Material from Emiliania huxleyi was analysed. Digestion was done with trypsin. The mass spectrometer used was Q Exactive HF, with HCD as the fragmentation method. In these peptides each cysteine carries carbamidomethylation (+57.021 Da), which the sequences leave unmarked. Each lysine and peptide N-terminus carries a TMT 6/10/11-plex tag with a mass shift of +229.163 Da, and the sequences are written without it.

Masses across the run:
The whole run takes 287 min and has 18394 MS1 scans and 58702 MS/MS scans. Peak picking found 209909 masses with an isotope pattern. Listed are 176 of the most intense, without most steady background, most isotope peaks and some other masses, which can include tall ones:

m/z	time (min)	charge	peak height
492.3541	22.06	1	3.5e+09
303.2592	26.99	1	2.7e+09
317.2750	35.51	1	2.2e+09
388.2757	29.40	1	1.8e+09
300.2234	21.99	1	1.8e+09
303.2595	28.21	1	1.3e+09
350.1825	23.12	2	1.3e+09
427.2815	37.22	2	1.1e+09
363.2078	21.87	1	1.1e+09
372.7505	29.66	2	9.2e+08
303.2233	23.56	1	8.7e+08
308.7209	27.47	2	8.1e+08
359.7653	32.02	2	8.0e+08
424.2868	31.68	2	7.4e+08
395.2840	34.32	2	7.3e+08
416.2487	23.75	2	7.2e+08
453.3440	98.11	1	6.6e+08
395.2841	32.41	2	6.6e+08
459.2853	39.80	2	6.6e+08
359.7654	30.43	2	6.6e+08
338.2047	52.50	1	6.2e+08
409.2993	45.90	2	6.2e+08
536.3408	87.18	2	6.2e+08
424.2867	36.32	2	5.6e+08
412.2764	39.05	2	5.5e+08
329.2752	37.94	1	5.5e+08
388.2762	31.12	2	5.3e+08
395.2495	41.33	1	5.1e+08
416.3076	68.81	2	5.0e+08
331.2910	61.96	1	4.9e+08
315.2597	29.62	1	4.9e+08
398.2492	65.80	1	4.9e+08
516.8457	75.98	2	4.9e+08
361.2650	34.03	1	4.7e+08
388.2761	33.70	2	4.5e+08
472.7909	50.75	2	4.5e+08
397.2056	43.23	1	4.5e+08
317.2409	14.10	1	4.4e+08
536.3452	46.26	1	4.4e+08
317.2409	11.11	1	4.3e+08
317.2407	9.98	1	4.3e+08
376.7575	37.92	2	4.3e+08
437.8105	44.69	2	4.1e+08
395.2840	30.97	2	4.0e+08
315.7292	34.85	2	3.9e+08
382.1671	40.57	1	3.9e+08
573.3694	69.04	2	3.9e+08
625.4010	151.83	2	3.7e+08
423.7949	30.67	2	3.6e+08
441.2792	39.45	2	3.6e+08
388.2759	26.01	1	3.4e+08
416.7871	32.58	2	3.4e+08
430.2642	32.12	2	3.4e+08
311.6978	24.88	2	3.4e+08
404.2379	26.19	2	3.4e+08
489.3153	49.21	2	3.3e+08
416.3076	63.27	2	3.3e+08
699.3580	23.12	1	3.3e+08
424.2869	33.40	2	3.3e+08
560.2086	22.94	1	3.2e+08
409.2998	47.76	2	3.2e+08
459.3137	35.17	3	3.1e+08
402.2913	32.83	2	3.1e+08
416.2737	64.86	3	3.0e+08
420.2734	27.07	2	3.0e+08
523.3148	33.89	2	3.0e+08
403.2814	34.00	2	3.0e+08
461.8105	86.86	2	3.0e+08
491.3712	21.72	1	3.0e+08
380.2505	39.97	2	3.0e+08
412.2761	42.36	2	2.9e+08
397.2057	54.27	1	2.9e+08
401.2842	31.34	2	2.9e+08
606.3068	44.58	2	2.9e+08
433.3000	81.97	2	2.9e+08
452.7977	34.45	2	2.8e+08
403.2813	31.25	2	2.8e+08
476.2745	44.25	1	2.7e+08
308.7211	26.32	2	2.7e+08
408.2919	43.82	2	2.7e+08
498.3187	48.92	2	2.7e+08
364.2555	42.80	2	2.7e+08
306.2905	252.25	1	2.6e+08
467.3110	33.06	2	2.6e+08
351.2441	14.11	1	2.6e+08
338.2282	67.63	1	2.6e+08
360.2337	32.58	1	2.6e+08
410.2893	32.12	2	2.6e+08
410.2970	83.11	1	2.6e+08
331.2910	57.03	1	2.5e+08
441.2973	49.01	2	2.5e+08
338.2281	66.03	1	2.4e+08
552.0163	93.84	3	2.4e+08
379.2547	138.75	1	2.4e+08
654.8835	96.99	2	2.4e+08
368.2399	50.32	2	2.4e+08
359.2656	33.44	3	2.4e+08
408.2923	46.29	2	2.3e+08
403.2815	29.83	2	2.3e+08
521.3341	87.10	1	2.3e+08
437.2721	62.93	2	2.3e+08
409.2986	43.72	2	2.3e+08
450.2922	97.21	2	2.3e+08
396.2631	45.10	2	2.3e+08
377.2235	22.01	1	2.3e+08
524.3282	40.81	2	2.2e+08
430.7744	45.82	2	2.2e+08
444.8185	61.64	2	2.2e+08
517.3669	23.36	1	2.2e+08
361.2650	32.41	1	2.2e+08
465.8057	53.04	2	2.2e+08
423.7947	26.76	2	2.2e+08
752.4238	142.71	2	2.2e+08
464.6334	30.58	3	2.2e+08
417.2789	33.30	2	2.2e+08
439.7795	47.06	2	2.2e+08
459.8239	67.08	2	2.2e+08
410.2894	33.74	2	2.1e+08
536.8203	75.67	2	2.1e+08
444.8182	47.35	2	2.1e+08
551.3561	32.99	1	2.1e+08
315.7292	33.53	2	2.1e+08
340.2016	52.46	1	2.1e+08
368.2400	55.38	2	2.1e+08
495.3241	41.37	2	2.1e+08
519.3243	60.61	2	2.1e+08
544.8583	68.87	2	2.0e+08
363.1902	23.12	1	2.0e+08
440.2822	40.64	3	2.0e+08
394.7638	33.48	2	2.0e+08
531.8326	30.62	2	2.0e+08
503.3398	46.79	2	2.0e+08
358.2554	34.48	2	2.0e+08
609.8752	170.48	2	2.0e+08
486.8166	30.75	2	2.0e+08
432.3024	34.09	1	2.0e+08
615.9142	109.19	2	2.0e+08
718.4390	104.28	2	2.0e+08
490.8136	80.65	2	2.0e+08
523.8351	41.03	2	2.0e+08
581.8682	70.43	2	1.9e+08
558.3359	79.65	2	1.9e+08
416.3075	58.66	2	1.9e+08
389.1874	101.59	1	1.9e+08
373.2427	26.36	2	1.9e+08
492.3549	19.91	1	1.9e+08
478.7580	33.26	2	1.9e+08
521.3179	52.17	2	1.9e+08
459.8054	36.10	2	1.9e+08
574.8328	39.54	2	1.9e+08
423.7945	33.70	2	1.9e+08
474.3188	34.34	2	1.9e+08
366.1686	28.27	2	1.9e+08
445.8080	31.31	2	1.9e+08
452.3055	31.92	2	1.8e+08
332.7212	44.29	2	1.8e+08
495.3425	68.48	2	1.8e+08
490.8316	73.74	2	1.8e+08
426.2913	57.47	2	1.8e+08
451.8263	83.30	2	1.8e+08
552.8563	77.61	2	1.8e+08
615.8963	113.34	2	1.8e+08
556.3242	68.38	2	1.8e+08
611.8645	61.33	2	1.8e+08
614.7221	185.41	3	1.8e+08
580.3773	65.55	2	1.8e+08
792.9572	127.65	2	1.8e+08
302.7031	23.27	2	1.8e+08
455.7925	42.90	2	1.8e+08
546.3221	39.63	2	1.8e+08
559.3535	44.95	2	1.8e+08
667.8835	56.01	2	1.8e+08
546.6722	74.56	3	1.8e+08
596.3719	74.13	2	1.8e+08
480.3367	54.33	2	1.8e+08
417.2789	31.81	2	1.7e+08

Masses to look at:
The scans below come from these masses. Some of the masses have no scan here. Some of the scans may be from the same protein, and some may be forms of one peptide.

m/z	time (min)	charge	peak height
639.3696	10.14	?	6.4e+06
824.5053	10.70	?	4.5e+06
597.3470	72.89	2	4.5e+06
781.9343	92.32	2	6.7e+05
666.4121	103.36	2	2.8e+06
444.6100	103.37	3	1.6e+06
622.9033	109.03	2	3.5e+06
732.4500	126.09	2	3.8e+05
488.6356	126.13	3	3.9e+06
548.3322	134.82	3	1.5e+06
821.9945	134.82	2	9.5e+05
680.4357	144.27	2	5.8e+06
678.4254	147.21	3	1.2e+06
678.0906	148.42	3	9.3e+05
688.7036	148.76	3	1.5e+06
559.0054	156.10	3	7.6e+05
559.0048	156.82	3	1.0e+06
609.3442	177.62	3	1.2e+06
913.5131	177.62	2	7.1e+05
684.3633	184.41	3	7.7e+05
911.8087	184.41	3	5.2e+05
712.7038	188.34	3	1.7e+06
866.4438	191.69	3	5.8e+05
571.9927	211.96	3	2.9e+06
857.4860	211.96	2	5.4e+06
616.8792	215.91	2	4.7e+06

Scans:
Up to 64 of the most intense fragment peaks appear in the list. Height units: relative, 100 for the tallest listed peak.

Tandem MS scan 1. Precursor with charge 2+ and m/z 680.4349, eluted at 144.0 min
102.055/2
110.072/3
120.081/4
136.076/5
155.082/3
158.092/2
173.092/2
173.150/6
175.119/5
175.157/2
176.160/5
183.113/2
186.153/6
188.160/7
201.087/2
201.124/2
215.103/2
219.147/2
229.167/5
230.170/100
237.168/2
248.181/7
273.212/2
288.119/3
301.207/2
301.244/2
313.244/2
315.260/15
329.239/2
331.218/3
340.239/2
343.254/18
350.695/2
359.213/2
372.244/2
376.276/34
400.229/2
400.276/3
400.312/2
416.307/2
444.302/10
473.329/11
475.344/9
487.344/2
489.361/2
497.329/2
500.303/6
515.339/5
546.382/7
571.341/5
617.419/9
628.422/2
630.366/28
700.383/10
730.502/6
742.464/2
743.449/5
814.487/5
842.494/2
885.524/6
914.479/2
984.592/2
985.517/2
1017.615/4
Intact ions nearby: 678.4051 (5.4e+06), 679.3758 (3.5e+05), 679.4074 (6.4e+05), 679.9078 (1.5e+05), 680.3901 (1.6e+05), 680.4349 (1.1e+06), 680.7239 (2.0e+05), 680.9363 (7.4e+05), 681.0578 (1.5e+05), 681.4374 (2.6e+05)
First choice: IATDALAVK
Estimated confidence: about even
Could also be: IATDLAAVK (less likely)
Two adjacent residues could be the other way round.
From: JmjC domain-containing protein (EMIHUDRAFT_451404, R1DSE5), if the peptide is right
Annotation under the best match:
- 376.276: y1 +K
- 475.344: y2 +V
- 546.382: y3 +A
- 730.502: y5 +AL
- 1017.615: y8 +ATD
- 343.254: b1 +I
- 515.339: b3 +AT
- 630.366: b4 +D
- 814.487: b6 +AL
- 885.524: b7 +A
- 984.592: b8 +V
- 500.303: y8-H2O++
- 497.329: b3-H2O
- 315.260: a1
- 487.344: a3
- 288.119: ATD internal
- 230.170: intact tag

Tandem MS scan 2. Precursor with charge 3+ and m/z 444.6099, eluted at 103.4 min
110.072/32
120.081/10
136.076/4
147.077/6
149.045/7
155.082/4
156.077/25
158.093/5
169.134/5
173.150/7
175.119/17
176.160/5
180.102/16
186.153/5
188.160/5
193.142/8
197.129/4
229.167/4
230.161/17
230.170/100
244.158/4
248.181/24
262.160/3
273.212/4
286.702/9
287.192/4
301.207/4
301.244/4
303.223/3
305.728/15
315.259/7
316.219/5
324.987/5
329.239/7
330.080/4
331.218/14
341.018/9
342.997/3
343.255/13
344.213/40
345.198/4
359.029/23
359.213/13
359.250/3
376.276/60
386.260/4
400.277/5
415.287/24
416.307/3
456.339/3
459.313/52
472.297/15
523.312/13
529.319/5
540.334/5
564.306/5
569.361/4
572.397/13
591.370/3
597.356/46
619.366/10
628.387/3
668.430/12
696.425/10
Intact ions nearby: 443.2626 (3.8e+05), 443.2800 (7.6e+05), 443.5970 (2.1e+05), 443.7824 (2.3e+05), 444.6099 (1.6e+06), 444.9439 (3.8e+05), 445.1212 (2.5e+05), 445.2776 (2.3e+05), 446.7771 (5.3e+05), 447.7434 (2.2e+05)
First choice: NVPGVLM[+15.9949]K
Estimated confidence: almost certain
From: 2-oxoglutarate reductase (EMIHUDRAFT_420632, R1D8F9)
Annotation:
- 376.276: y1 +K
- 523.312: y2 +M[+15.9949]
- 262.160: y2++
- 344.213: b1 +N
- 540.334: b3 +VP
- 597.356: b4 +G
- 696.425: b5 +V
- 359.250: y1-NH3
- 459.313: y2-CH4SO
- 230.161: y2-CH4SO++
- 572.397: y3-CH4SO
- 619.366: y3-NH3
- 316.219: a1
- 415.287: a2
- 569.361: a4
- 668.430: a5
- 230.170: intact tag

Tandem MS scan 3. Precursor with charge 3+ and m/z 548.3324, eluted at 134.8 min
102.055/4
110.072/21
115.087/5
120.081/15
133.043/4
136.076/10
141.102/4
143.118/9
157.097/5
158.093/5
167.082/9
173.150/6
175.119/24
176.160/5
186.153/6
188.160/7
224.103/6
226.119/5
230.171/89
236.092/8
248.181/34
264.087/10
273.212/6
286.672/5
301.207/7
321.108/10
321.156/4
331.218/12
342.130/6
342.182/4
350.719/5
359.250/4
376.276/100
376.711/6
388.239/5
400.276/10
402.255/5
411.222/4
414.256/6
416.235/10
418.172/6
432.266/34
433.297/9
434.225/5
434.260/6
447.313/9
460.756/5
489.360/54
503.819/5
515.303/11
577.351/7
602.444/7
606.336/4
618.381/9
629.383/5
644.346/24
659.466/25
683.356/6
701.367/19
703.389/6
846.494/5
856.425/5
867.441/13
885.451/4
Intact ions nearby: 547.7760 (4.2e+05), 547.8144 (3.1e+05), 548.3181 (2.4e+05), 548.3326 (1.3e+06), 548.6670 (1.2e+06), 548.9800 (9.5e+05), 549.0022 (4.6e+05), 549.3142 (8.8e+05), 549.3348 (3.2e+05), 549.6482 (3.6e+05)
First choice: TTPDGPSVGLLK
Estimated confidence: almost certain
From: Uncharacterized protein (EMIHUDRAFT_98658, R1DFI1)
Annotation:
- 376.276: y1 +K
- 489.360: y2 +L
- 602.444: y3 +L
- 659.466: y4 +G
- 331.218: b1 +T
- 432.266: b2 +T
- 644.346: b4 +PD
- 701.367: b5 +G
- 885.451: b7 +PS
- 359.250: y1-NH3
- 414.256: b2-H2O
- 683.356: b5-H2O
- 867.441: b7-H2O
- 230.171: intact tag

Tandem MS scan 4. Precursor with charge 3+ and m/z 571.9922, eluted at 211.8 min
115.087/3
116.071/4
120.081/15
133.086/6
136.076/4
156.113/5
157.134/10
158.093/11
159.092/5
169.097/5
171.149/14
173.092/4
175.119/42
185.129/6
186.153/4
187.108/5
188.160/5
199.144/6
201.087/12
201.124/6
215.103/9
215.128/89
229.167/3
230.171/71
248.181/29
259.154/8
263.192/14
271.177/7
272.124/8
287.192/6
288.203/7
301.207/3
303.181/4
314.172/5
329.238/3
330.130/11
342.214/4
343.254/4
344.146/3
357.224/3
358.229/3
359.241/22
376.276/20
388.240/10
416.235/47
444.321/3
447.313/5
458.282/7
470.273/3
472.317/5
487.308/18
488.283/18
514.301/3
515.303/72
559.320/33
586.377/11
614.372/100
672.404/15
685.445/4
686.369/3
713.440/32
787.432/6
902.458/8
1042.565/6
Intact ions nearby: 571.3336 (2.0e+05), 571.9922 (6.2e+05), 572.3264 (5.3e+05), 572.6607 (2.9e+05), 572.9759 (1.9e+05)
First choice: GEVVVVDDLAEALR
Estimated confidence: almost certain
From: 2-oxoglutarate reductase (EMIHUDRAFT_420632, R1D8F9)
Annotation:
- 175.119: y1 +R
- 288.203: y2 +L
- 359.241: y3 +A
- 488.283: y4 +E
- 559.320: y5 +A
- 672.404: y6 +L
- 787.432: y7 +D
- 902.458: y8 +D
- 287.192: b1 +G
- 416.235: b2 +E
- 515.303: b3 +V
- 614.372: b4 +V
- 713.440: b5 +V
- 1042.565: b8 +VDD
- 158.093: y1-NH3
- 271.177: y2-NH3
- 342.214: y3-NH3
- 470.273: y4-H2O
- 388.240: a2
- 487.308: a3
- 586.377: a4
- 685.445: a5
- 157.134: LA-CO internal
- 171.149: VV-CO internal
- 173.092: AE-CO internal
- 185.129: LA internal
- 187.108: VD-CO internal
- 199.144: VV internal
- 201.087: AE internal
- 215.103: VD internal
- 272.124: AEA internal
- 314.172: VVD internal
- 330.130: VDD internal
- 344.146: DDL internal
- 230.171: intact tag

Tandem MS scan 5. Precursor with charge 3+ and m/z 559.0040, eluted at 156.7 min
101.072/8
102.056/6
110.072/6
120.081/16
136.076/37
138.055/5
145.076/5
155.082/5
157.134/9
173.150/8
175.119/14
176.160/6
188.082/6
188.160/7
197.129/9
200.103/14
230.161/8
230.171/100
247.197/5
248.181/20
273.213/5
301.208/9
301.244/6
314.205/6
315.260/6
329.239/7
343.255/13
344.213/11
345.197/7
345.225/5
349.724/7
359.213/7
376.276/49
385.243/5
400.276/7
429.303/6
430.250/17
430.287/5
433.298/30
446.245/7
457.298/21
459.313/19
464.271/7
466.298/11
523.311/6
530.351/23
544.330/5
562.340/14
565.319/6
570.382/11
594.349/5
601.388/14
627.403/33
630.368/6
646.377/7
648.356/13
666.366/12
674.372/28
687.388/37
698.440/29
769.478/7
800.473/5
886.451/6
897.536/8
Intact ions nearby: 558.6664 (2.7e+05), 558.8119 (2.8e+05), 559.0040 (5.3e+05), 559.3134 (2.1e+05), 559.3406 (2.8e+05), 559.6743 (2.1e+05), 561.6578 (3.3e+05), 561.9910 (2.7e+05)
First choice: NLIGAAQLAAM[+15.9949]K
Estimated confidence: almost certain
From: 2-oxoglutarate reductase (EMIHUDRAFT_420632, R1D8F9)
Annotation:
- 376.276: y1 +K
- 523.311: y2 +M[+15.9949]
- 594.349: y3 +A
- 344.213: b1 +N
- 457.298: b2 +L
- 570.382: b3 +I
- 627.403: b4 +G
- 698.440: b5 +A
- 769.478: b6 +A
- 897.536: b7 +Q
- 459.313: y2-CH4SO
- 530.351: y3-CH4SO
- 601.388: y4-CH4SO
- 648.356: y4-NH3
- 429.303: a2
- 200.103: GAA internal
- 101.072: imm(Q)
- 230.171: intact tag

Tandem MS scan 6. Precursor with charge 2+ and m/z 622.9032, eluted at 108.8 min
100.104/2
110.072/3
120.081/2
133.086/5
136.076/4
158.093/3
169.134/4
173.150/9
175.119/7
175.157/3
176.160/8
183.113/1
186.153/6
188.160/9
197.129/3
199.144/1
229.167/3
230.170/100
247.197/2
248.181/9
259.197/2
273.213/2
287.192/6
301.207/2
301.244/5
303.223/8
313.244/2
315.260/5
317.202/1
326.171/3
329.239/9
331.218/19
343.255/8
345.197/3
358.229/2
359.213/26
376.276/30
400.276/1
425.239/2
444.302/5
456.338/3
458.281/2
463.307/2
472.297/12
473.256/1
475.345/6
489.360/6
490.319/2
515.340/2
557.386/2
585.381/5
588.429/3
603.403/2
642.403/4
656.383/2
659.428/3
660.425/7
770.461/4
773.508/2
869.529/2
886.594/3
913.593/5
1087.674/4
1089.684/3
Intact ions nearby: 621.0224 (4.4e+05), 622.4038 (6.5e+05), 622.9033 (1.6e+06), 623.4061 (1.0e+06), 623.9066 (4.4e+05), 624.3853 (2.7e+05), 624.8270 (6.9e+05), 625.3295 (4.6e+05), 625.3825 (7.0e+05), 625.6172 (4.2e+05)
First choice: ELLGQVK
Estimated confidence: almost certain
From: Uncharacterized protein (EHUX00137_LOCUS1492, R1CV01)
Annotation:
- 376.276: y1 +K
- 475.345: y2 +V
- 603.403: y3 +Q
- 660.425: y4 +G
- 773.508: y5 +L
- 886.594: y6 +L
- 359.213: b1 +E
- 472.297: b2 +L
- 585.381: b3 +L
- 642.403: b4 +G
- 770.461: b5 +Q
- 869.529: b6 +V
- 331.218: a1
- 444.302: a2
- 557.386: a3
- 230.170: intact tag

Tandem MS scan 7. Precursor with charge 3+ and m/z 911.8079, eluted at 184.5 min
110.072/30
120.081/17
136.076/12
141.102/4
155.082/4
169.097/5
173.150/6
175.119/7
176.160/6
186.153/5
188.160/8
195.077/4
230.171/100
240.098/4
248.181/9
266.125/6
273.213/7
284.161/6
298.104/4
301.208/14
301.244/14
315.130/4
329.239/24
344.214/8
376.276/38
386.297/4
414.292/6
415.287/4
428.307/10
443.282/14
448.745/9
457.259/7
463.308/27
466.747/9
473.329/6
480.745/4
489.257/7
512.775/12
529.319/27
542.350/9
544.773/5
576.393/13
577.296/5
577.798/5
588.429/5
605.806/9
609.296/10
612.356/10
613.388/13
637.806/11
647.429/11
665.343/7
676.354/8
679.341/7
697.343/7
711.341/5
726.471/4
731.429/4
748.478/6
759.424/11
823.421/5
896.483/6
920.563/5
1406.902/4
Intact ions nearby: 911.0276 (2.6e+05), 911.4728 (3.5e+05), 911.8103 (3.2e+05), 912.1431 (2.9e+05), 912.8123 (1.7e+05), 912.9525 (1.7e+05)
First choice: AIDM[+15.9949]FHQEGFYVETATALSK via the M+1 peak
Estimated confidence: almost certain
From: 2-oxoglutarate reductase (EMIHUDRAFT_420632, R1D8F9)
Annotation:
- 376.276: y1 +K
- 463.308: y2 +S
- 576.393: y3 +L
- 647.429: y4 +A
- 748.478: y5 +T
- 920.563: y7 +TA
- 301.208: b1 +A
- 414.292: b2 +I
- 529.319: b3 +D
- 676.354: b4 +M[+15.9949]
- 823.421: b5 +F
- 480.745: b6++ +H
- 544.773: b7++ +Q
- 609.296: b8++ +E
- 637.806: b9++ +G
- 711.341: b10++ +F
- 612.356: b4-CH4SO
- 759.424: b5-CH4SO
- 896.483: b6-CH4SO
- 273.213: a1
- 386.297: a2
- 315.130: QEG internal
- 110.072: imm(H)
- 120.081: imm(F)
- 136.076: imm(Y)
- 230.171: intact tag

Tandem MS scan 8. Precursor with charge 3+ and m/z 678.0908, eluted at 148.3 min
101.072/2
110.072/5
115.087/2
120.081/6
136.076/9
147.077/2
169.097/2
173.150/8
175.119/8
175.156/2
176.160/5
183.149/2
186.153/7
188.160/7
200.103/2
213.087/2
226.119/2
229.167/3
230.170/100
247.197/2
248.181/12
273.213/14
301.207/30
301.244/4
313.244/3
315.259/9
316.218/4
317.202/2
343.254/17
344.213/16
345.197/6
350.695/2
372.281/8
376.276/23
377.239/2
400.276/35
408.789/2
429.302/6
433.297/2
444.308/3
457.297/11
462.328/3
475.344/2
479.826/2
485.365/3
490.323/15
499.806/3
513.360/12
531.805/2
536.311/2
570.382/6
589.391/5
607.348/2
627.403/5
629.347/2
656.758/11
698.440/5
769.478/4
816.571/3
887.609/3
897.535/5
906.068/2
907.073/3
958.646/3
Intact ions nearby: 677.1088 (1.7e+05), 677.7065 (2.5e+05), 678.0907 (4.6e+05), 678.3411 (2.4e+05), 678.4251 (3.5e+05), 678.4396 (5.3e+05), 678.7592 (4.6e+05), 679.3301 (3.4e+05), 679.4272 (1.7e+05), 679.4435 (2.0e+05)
Relative to scan 5, the neutral mass is about 357.26 Da heavier. The peaks in common include scan 5's b1, b2, b3, b4, b5, b6, b7 and y1.
First choice: NLIGAAQLAAM[+15.9949]KK
Estimated confidence: highly likely
From: 2-oxoglutarate reductase (EMIHUDRAFT_420632, R1D8F9)
Annotation:
- 376.276: y1 +K
- 344.213: b1 +N
- 457.297: b2 +L
- 570.382: b3 +I
- 627.403: b4 +G
- 698.440: b5 +A
- 769.478: b6 +A
- 897.535: b7 +Q
- 816.571: y3-CH4SO
- 887.609: y4-CH4SO
- 958.646: y5-CH4SO
- 316.218: a1
- 429.302: a2
- 656.758: prec-CH4SO+++
- 101.072: imm(Q)
- 230.170: intact tag

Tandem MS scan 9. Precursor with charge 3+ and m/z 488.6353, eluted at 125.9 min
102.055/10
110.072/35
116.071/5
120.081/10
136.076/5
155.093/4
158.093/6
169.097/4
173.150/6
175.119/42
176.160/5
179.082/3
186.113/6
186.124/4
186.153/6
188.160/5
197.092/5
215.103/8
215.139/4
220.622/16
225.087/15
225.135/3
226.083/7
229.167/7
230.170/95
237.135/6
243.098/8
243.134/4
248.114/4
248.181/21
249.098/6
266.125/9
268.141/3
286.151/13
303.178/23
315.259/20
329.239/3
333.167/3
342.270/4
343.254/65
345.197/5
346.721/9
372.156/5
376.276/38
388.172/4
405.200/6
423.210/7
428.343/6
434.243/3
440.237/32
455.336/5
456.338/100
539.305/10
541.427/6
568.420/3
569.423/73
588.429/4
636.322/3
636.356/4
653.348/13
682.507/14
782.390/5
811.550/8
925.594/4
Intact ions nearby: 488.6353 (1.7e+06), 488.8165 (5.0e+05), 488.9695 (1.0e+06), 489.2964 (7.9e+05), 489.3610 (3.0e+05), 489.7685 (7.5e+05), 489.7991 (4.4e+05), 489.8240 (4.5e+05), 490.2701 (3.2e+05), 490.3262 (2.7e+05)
First choice: ILLLENVHQR
Estimated confidence: almost certain
From: 2-oxoglutarate reductase (EMIHUDRAFT_420632, R1D8F9)
Annotation:
- 175.119: y1 +R
- 303.178: y2 +Q
- 440.237: y3 +H
- 220.622: y3++
- 539.305: y4 +V
- 653.348: y5 +N
- 782.390: y6 +E
- 343.254: b1 +I
- 456.338: b2 +L
- 569.423: b3 +L
- 682.507: b4 +L
- 811.550: b5 +E
- 925.594: b6 +N
- 158.093: y1-NH3
- 286.151: y2-NH3
- 423.210: y3-NH3
- 636.322: y5-NH3
- 315.259: a1
- 428.343: a2
- 541.427: a3
- 215.139: LE-CO internal
- 237.135: VH internal
- 243.134: LE internal
- 266.125: HQ internal
- 102.055: imm(E)
- 110.072: imm(H)
- 230.170: intact tag

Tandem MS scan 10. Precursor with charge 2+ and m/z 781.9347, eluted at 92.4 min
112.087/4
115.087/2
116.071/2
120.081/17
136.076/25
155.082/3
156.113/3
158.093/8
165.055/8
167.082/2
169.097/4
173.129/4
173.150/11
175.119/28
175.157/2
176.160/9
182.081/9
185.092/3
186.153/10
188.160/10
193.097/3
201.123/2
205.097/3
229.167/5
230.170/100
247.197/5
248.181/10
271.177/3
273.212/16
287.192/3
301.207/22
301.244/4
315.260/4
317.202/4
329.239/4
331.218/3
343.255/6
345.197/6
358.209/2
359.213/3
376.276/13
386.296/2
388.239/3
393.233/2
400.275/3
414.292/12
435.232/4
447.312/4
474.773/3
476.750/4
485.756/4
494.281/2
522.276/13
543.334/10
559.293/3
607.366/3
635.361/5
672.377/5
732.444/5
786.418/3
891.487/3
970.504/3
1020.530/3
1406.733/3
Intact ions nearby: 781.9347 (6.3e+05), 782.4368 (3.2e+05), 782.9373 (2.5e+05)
First choice: ALEENTTVTSLR
Estimated confidence: almost certain
From: Uncharacterized protein (EHUX00137_LOCUS20772, A0A7S3SIC1)
Annotation:
- 175.119: y1 +R
- 891.487: y8
- 1020.530: y9 +E
- 301.207: b1 +A
- 414.292: b2 +L
- 543.334: b3 +E
- 672.377: b4 +E
- 786.418: b5 +N
- 158.093: y1-NH3
- 271.177: y2-NH3
- 358.209: y3-NH3
- 970.504: b7-H2O
- 273.212: a1
- 386.296: a2
- 112.087: imm(R-NH3)
- 230.170: intact tag

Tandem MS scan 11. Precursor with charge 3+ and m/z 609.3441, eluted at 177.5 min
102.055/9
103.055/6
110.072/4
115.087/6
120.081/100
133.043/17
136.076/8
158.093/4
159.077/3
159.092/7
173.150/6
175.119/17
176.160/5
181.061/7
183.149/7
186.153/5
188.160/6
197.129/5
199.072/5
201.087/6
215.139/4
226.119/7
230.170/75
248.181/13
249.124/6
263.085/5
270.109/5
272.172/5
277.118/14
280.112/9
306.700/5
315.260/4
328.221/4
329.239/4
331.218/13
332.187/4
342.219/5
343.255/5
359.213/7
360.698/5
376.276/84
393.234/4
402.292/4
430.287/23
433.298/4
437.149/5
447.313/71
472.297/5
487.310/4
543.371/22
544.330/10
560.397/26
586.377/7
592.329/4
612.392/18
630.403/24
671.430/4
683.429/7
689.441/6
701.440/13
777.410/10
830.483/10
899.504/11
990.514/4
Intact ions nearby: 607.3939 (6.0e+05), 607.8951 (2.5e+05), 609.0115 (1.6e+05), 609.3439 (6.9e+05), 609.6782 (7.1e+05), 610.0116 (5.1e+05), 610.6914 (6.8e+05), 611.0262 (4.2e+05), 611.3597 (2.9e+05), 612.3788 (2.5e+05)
First choice: TVLSAECFELAK
Estimated confidence: almost certain
From: 2-oxoglutarate reductase (EMIHUDRAFT_420632, R1D8F9)
Annotation:
- 376.276: y1 +K
- 447.313: y2 +A
- 560.397: y3 +L
- 689.441: y4 +E
- 331.218: b1 +T
- 430.287: b2 +V
- 543.371: b3 +L
- 630.403: b4 +S
- 701.440: b5 +A
- 830.483: b6 +E
- 990.514: b7 +C
- 671.430: y4-H2O
- 612.392: b4-H2O
- 683.429: b5-H2O
- 402.292: a2
- 159.077: SA internal
- 201.087: AE internal
- 249.124: FE-CO internal
- 277.118: FE internal
- 437.149: ECF internal
- 102.055: imm(E)
- 120.081: imm(F)
- 133.043: imm(C(cam))
- 230.170: intact tag

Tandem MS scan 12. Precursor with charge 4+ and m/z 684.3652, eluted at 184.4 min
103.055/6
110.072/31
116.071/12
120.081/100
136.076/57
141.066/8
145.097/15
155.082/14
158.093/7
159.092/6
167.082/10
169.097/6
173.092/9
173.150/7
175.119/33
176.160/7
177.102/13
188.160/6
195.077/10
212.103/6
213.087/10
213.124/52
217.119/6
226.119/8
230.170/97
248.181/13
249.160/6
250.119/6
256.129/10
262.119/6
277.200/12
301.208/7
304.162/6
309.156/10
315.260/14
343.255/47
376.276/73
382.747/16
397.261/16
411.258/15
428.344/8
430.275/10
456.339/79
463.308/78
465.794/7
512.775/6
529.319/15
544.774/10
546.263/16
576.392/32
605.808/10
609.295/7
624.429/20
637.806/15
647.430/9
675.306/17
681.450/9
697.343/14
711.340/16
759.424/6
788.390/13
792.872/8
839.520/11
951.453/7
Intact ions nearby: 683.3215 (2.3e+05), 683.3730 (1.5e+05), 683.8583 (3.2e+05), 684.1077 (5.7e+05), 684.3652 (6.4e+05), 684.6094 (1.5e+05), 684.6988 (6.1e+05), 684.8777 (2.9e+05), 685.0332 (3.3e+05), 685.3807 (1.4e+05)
First choice: AIDM[+15.9949]FHQEGFYVETATALSK via the M+2 peak
Estimated confidence: highly likely
From: 2-oxoglutarate reductase (EMIHUDRAFT_420632, R1D8F9)
Annotation:
- 376.276: y1 +K
- 463.308: y2 +S
- 576.392: y3 +L
- 647.430: y4 +A
- 301.208: b1 +A
- 529.319: b3 +ID
- 544.774: b7++
- 609.295: b8++ +E
- 637.806: b9++ +G
- 711.340: b10++ +F
- 792.872: b11++ +Y
- 759.424: b5-CH4SO
- 110.072: imm(H)
- 120.081: imm(F)
- 136.076: imm(Y)
- 230.170: intact tag

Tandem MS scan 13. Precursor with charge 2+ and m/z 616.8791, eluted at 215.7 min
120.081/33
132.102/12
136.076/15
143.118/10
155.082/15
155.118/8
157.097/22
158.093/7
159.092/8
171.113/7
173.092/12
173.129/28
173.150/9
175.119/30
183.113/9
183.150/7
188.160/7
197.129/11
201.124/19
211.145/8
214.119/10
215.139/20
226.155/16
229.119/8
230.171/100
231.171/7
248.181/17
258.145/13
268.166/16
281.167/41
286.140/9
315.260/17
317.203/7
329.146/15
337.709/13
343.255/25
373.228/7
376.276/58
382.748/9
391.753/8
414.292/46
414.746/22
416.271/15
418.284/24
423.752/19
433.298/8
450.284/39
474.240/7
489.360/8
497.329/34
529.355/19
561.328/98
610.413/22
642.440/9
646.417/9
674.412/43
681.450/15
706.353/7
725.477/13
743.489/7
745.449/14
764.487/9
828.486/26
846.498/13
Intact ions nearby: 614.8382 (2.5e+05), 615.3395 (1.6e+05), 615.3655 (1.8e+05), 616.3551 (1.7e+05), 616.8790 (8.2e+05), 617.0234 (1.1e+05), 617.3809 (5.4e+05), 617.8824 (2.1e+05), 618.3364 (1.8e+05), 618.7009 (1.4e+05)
First choice: no peptide assigned

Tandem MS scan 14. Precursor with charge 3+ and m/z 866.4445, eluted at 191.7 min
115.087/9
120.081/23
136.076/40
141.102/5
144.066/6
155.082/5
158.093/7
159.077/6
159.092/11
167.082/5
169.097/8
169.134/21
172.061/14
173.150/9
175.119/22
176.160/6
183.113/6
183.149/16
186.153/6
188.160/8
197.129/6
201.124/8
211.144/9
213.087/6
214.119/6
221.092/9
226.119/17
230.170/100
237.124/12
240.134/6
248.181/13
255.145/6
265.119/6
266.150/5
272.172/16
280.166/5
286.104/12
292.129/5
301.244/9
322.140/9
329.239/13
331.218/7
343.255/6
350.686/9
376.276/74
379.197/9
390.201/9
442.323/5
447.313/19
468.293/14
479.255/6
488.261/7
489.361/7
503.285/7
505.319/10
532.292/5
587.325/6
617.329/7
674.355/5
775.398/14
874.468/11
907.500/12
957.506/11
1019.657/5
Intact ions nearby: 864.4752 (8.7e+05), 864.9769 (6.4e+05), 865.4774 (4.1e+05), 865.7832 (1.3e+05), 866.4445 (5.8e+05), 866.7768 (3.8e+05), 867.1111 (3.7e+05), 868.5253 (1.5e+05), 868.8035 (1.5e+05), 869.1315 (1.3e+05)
First choice: CINTGVTYGAVNFPQVDIM[+15.9949]PR
Estimated confidence: highly likely
From: 2-oxoglutarate reductase (EMIHUDRAFT_420632, R1D8F9)
Annotation:
- 175.119: y1 +R
- 272.172: y2 +P
- 532.292: y4 +IM[+15.9949]
- 390.201: b1 +C
- 503.285: b2 +I
- 617.329: b3 +N
- 775.398: b5 +TG
- 874.468: b6 +V
- 158.093: y1-NH3
- 255.145: y2-NH3
- 468.293: y4-CH4SO
- 907.500: y8-CH4SO
- 957.506: b7-H2O
- 292.129: YGA internal
- 322.140: TYG internal
- 120.081: imm(F)
- 136.076: imm(Y)
- 230.170: intact tag

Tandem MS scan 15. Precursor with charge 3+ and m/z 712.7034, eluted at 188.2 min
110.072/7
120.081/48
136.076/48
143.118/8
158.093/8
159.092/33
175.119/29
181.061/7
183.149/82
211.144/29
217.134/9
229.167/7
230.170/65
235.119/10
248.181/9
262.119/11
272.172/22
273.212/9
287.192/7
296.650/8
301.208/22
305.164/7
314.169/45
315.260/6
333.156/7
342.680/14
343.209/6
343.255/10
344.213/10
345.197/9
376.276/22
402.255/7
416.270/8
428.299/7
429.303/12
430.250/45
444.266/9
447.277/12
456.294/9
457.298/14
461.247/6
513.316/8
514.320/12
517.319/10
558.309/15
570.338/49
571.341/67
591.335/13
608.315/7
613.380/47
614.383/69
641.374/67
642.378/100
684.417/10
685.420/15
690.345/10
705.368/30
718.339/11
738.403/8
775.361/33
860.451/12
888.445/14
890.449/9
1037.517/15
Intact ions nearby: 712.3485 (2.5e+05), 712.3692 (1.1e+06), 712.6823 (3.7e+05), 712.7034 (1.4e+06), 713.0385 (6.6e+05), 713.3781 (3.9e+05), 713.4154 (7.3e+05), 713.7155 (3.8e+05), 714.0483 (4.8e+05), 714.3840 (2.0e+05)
First choice: AEQCGIPIFNAPFANTR via the M+1 peak
Estimated confidence: almost certain
From: 2-oxoglutarate reductase (EMIHUDRAFT_420632, R1D8F9)
Annotation:
- 175.119: y1 +R
- 461.247: y4 +ANT
- 608.315: y5 +F
- 705.368: y6 +P
- 890.449: y8 +NA
- 1037.517: y9 +F
- 301.208: b1 +A
- 430.250: b2 +E
- 558.309: b3 +Q
- 718.339: b4 +C
- 775.361: b5 +G
- 888.445: b6 +I
- 158.093: y1-NH3
- 273.212: a1
- 402.255: a2
- 690.345: a4
- 860.451: a6
- 333.156: FNA internal
- 120.081: imm(F)
- 230.170: intact tag

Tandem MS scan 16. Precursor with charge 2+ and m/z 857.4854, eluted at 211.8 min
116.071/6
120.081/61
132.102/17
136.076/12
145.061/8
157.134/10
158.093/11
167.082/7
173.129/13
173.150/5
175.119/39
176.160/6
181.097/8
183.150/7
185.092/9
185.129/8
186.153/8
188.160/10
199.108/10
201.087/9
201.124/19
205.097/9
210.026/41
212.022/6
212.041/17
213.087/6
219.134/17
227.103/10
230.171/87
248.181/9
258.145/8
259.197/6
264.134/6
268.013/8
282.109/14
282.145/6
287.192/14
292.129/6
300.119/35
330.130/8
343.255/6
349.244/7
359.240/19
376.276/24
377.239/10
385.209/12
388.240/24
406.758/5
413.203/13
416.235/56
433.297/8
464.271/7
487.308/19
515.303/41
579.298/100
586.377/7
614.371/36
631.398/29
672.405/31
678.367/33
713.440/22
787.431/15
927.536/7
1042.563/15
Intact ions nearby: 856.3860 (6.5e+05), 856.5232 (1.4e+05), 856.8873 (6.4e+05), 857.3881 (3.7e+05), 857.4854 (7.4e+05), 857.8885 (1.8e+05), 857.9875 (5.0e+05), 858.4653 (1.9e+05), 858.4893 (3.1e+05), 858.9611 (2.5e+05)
Same neutral mass as scan 4, at another charge and at about the same time. The peaks in common include that scan's b3, b4, b5, b8, y1, y3, y6 and y7.
First choice: GEVVVVDDLAEALR
Estimated confidence: almost certain
From: 2-oxoglutarate reductase (EMIHUDRAFT_420632, R1D8F9)
Annotation:
- 175.119: y1 +R
- 359.240: y3 +AL
- 672.405: y6 +LAE
- 787.431: y7 +D
- 287.192: b1 +G
- 416.235: b2 +E
- 515.303: b3 +V
- 614.371: b4 +V
- 713.440: b5 +V
- 927.536: b7 +VD
- 1042.563: b8 +D
- 158.093: y1-NH3
- 259.197: a1
- 388.240: a2
- 487.308: a3
- 586.377: a4
- 330.130: VDD internal
- 385.209: LAEA internal
- 230.171: intact tag

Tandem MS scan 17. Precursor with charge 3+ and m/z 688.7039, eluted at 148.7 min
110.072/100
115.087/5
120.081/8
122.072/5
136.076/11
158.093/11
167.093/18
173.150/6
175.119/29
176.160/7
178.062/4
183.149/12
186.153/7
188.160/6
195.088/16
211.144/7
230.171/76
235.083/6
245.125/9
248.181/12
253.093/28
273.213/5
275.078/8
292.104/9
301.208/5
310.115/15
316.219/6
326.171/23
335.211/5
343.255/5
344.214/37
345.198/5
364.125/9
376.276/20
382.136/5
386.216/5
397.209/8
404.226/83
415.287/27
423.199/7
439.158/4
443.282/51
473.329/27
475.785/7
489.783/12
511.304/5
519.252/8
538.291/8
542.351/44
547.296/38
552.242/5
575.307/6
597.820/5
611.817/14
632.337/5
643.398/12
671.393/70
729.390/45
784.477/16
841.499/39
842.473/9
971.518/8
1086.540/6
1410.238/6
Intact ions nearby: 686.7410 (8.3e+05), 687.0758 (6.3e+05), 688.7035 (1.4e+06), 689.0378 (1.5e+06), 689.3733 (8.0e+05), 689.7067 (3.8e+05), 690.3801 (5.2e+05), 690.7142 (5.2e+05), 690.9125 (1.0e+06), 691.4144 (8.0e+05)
First choice: NVVELGHDELPLDAASR
Estimated confidence: almost certain
From: Uncharacterized protein (EHUX00137_LOCUS1492, R1CV01)
Annotation:
- 175.119: y1 +R
- 404.226: y4 +AAS
- 519.252: y5 +D
- 632.337: y6 +L
- 729.390: y7 +P
- 842.473: y8 +L
- 971.518: y9 +E
- 1086.540: y10 +D
- 344.214: b1 +N
- 443.282: b2 +V
- 542.351: b3 +V
- 671.393: b4 +E
- 784.477: b5 +L
- 841.499: b6 +G
- 489.783: b7++ +H
- 547.296: b8++ +D
- 611.817: b9++ +E
- 158.093: y1-NH3
- 245.125: y2-NH3
- 386.216: y4-H2O
- 538.291: b8-H2O++
- 316.219: a1
- 415.287: a2
- 643.398: a4
- 167.093: GH-CO internal
- 183.149: LP-CO internal
- 195.088: GH internal
- 211.144: LP internal
- 253.093: HD internal
- 310.115: GHD internal
- 326.171: PLD internal
- 364.125: HDE-H2O internal
- 382.136: HDE internal
- 397.209: PLDA internal
- 423.199: LGHD internal
- 439.158: GHDE internal
- 110.072: imm(H)
- 230.171: intact tag

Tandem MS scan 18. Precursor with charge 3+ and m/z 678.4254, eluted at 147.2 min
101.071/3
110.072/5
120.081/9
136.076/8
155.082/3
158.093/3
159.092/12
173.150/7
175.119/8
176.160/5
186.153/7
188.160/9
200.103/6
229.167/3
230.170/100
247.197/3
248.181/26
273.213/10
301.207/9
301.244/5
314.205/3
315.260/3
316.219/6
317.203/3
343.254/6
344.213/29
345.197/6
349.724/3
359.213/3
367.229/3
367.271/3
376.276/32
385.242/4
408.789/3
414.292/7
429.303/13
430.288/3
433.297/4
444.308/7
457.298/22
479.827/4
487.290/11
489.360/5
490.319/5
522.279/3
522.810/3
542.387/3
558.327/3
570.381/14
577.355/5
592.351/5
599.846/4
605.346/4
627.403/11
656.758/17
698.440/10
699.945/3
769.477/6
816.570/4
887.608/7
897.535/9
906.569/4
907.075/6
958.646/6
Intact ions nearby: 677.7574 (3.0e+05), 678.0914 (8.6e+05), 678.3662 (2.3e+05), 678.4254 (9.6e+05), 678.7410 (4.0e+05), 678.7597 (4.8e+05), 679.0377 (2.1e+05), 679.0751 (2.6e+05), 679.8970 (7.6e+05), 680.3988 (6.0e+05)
First choice: NLIGAAQLAAM[+15.9949]KK via the M+1 peak
Estimated confidence: almost certain
From: 2-oxoglutarate reductase (EMIHUDRAFT_420632, R1D8F9)
Annotation:
- 376.276: y1 +K
- 367.271: y2++ +K
- 344.213: b1 +N
- 457.298: b2 +L
- 570.381: b3 +I
- 627.403: b4 +G
- 698.440: b5 +A
- 769.477: b6 +A
- 897.535: b7 +Q
- 816.570: y3-CH4SO
- 887.608: y4-CH4SO
- 958.646: y5-CH4SO
- 316.219: a1
- 429.303: a2
- 542.387: a3
- 656.758: prec-CH4SO+++
- 200.103: GAA internal
- 101.071: imm(Q)
- 230.170: intact tag

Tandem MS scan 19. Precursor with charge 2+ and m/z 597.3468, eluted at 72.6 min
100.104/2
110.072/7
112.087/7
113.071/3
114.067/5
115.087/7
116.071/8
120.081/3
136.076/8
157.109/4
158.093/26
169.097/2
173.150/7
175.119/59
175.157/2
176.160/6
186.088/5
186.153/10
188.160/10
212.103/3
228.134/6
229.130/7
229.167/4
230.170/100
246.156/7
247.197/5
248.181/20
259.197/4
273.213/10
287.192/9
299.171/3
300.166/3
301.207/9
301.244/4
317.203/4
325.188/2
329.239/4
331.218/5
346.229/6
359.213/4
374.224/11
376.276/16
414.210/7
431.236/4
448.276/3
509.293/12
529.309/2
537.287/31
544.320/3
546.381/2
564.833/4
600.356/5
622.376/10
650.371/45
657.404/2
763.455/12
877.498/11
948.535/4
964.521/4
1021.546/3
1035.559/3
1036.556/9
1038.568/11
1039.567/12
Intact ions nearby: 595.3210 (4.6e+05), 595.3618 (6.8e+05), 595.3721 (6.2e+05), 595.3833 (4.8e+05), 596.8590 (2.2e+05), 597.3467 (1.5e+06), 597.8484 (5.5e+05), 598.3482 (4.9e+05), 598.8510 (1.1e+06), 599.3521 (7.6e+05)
First choice: GSYLINAAR
Estimated confidence: almost certain
From: 2-oxoglutarate reductase (EMIHUDRAFT_420632, R1D8F9)
Annotation:
- 175.119: y1 +R
- 246.156: y2 +A
- 431.236: y4 +NA
- 544.320: y5 +I
- 657.404: y6 +L
- 287.192: b1 +G
- 374.224: b2 +S
- 537.287: b3 +Y
- 650.371: b4 +L
- 763.455: b5 +I
- 877.498: b6 +N
- 948.535: b7 +A
- 157.109: y1-H2O
- 158.093: y1-NH3
- 229.130: y2-NH3
- 300.166: y3-NH3
- 414.210: y4-NH3
- 259.197: a1
- 346.229: a2
- 509.293: a3
- 622.376: a4
- 186.088: NA internal
- 228.134: IN internal
- 299.171: INA internal
- 112.087: imm(R-NH3)
- 136.076: imm(Y)
- 230.170: intact tag

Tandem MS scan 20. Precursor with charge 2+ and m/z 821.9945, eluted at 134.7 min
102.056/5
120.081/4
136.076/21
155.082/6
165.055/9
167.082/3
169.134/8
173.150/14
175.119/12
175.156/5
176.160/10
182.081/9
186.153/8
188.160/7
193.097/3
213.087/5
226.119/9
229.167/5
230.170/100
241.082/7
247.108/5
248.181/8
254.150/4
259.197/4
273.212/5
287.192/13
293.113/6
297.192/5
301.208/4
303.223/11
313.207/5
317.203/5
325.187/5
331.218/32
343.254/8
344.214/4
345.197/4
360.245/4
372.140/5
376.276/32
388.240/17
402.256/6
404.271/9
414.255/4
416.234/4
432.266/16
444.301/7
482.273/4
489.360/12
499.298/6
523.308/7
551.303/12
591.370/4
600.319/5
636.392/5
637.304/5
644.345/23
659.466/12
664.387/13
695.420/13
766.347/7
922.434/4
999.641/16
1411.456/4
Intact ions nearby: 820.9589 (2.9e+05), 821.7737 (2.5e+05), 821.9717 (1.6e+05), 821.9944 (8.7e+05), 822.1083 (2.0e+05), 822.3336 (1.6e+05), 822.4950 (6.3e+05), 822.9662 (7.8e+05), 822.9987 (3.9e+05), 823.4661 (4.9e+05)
The same neutral mass as scan 3, at another charge and at about the same time. The peaks in common include scan 3's b1, b2, b4, y1, y2 and y4.
First choice: TTPDGPSVGLLK
Estimated confidence: almost certain
From: Uncharacterized protein (EMIHUDRAFT_98658, R1DFI1)
Annotation:
- 376.276: y1 +K
- 489.360: y2 +L
- 659.466: y4 +GL
- 999.641: y8
- 331.218: b1 +T
- 432.266: b2 +T
- 644.345: b4 +PD
- 414.255: b2-H2O
- 303.223: a1
- 404.271: a2
- 230.170: intact tag

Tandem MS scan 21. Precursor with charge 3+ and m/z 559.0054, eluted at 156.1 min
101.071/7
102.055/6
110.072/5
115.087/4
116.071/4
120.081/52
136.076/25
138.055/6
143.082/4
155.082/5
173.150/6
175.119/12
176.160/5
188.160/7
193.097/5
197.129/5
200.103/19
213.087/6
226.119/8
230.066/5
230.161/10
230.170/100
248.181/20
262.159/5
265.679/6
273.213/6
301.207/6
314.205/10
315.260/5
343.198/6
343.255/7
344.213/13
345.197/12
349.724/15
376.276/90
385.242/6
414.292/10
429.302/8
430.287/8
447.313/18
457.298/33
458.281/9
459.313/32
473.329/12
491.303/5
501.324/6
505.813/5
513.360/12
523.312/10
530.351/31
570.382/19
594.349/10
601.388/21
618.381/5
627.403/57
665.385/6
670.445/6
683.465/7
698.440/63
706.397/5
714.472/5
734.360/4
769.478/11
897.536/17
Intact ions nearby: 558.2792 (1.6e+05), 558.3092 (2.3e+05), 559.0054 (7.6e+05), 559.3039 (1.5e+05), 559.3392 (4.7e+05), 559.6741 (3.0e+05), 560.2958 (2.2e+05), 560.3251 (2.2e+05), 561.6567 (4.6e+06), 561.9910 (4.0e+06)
Same precursor as scan 5. Recurring here: that scan's b3, b4, b5, b6, b7, y1, y2 and y3.
First choice: NLIGAAQLAAM[+15.9949]K
Estimated confidence: almost certain
From: 2-oxoglutarate reductase (EMIHUDRAFT_420632, R1D8F9)
Annotation:
- 376.276: y1 +K
- 523.312: y2 +M[+15.9949]
- 262.159: y2++
- 594.349: y3 +A
- 665.385: y4 +A
- 344.213: b1 +N
- 457.298: b2 +L
- 570.382: b3 +I
- 627.403: b4 +G
- 698.440: b5 +A
- 769.478: b6 +A
- 897.536: b7 +Q
- 459.313: y2-CH4SO
- 230.161: y2-CH4SO++
- 530.351: y3-CH4SO
- 601.388: y4-CH4SO
- 714.472: y5-CH4SO
- 429.302: a2
- 670.445: a5
- 200.103: GAA internal
- 101.071: imm(Q)
- 230.170: intact tag

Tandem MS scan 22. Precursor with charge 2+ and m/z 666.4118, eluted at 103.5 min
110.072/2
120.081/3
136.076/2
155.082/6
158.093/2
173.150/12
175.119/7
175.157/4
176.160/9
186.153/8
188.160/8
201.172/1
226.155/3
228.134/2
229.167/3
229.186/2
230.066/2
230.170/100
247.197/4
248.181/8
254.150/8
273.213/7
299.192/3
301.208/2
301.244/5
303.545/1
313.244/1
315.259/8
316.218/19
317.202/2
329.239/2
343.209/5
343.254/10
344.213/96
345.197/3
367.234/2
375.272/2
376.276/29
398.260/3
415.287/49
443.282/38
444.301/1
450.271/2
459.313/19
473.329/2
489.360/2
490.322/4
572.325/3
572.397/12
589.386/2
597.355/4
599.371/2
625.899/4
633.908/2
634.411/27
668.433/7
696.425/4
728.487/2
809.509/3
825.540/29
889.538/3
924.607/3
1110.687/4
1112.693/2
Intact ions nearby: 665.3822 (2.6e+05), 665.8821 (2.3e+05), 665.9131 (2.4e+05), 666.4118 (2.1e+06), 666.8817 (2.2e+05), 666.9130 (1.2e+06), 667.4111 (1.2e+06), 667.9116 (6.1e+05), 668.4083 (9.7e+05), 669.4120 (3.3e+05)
Same neutral mass as scan 2, at another charge and at about the same time. Shared peaks include that scan's b1, b4, b5 and y1.
First choice: NVPGVLM[+15.9949]K
Estimated confidence: almost certain
From: 2-oxoglutarate reductase (EMIHUDRAFT_420632, R1D8F9)
Annotation:
- 376.276: y1 +K
- 889.538: y6
- 344.213: b1 +N
- 443.282: b2 +V
- 597.355: b4 +PG
- 696.425: b5 +V
- 809.509: b6 +L
- 459.313: y2-CH4SO
- 572.397: y3-CH4SO
- 728.487: y5-CH4SO
- 825.540: y6-CH4SO
- 924.607: y7-CH4SO
- 316.218: a1
- 415.287: a2
- 668.433: a5
- 634.411: prec-CH4SO++
- 254.150: VPG internal
- 367.234: PGVL internal
- 230.170: intact tag

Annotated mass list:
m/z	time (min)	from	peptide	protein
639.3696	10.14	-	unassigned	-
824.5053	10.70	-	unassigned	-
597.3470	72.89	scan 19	GSYLINAAR	2-oxoglutarate reductase (R1D8F9)
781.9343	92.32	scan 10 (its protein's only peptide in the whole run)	ALEENTTVTSLR	Uncharacterized protein (A0A7S3SIC1) (rests on one peptide)
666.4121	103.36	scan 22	NVPGVLM[+15.9949]K	2-oxoglutarate reductase (R1D8F9)
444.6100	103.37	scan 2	NVPGVLM[+15.9949]K	2-oxoglutarate reductase (R1D8F9)
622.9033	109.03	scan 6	ELLGQVK	Uncharacterized protein (R1CV01)
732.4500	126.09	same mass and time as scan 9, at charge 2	ILLLENVHQR	2-oxoglutarate reductase (R1D8F9)
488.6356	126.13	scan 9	ILLLENVHQR	2-oxoglutarate reductase (R1D8F9)
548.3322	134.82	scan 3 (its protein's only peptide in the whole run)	TTPDGPSVGLLK	Uncharacterized protein (R1DFI1) (rests on one peptide)
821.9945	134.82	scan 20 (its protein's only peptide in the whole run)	TTPDGPSVGLLK	Uncharacterized protein (R1DFI1) (rests on one peptide)
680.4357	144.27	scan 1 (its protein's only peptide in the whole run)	IATDALAVK (uncertain)	JmjC domain-containing protein (R1DSE5), if the peptide is right (rests on one peptide)
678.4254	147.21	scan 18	NLIGAAQLAAM[+15.9949]KK via the M+1 peak	2-oxoglutarate reductase (R1D8F9)
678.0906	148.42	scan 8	NLIGAAQLAAM[+15.9949]KK	2-oxoglutarate reductase (R1D8F9)
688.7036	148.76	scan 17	NVVELGHDELPLDAASR	Uncharacterized protein (R1CV01)
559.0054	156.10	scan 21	NLIGAAQLAAM[+15.9949]K	2-oxoglutarate reductase (R1D8F9)
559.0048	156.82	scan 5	NLIGAAQLAAM[+15.9949]K	2-oxoglutarate reductase (R1D8F9)
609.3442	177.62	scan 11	TVLSAECFELAK	2-oxoglutarate reductase (R1D8F9)
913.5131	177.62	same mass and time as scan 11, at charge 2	TVLSAECFELAK	2-oxoglutarate reductase (R1D8F9)
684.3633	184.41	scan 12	AIDM[+15.9949]FHQEGFYVETATALSK via the M+2 peak	2-oxoglutarate reductase (R1D8F9)
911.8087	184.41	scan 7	AIDM[+15.9949]FHQEGFYVETATALSK via the M+1 peak	2-oxoglutarate reductase (R1D8F9)
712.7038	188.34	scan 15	AEQCGIPIFNAPFANTR via the M+1 peak	2-oxoglutarate reductase (R1D8F9)
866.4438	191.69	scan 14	CINTGVTYGAVNFPQVDIM[+15.9949]PR	2-oxoglutarate reductase (R1D8F9)
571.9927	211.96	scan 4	GEVVVVDDLAEALR	2-oxoglutarate reductase (R1D8F9)
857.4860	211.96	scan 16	GEVVVVDDLAEALR	2-oxoglutarate reductase (R1D8F9)
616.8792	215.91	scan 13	unassigned	-

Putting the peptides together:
- Scans 2, 4, 5, 7, 8, 9, 11, 12, 14, 15, 16, 18, 19, 21 and 22: 10 peptides of 2-oxoglutarate reductase (EMIHUDRAFT_420632, R1D8F9). These scans cover residues 17-46, 71-82, 102-118, 241-276, 338-358 and 370-377 of its 434 residues.
- Scans 6 and 17: 2 peptides of Uncharacterized protein (EHUX00137_LOCUS1492, R1CV01). These scans cover residues 175-198 of its 242 residues.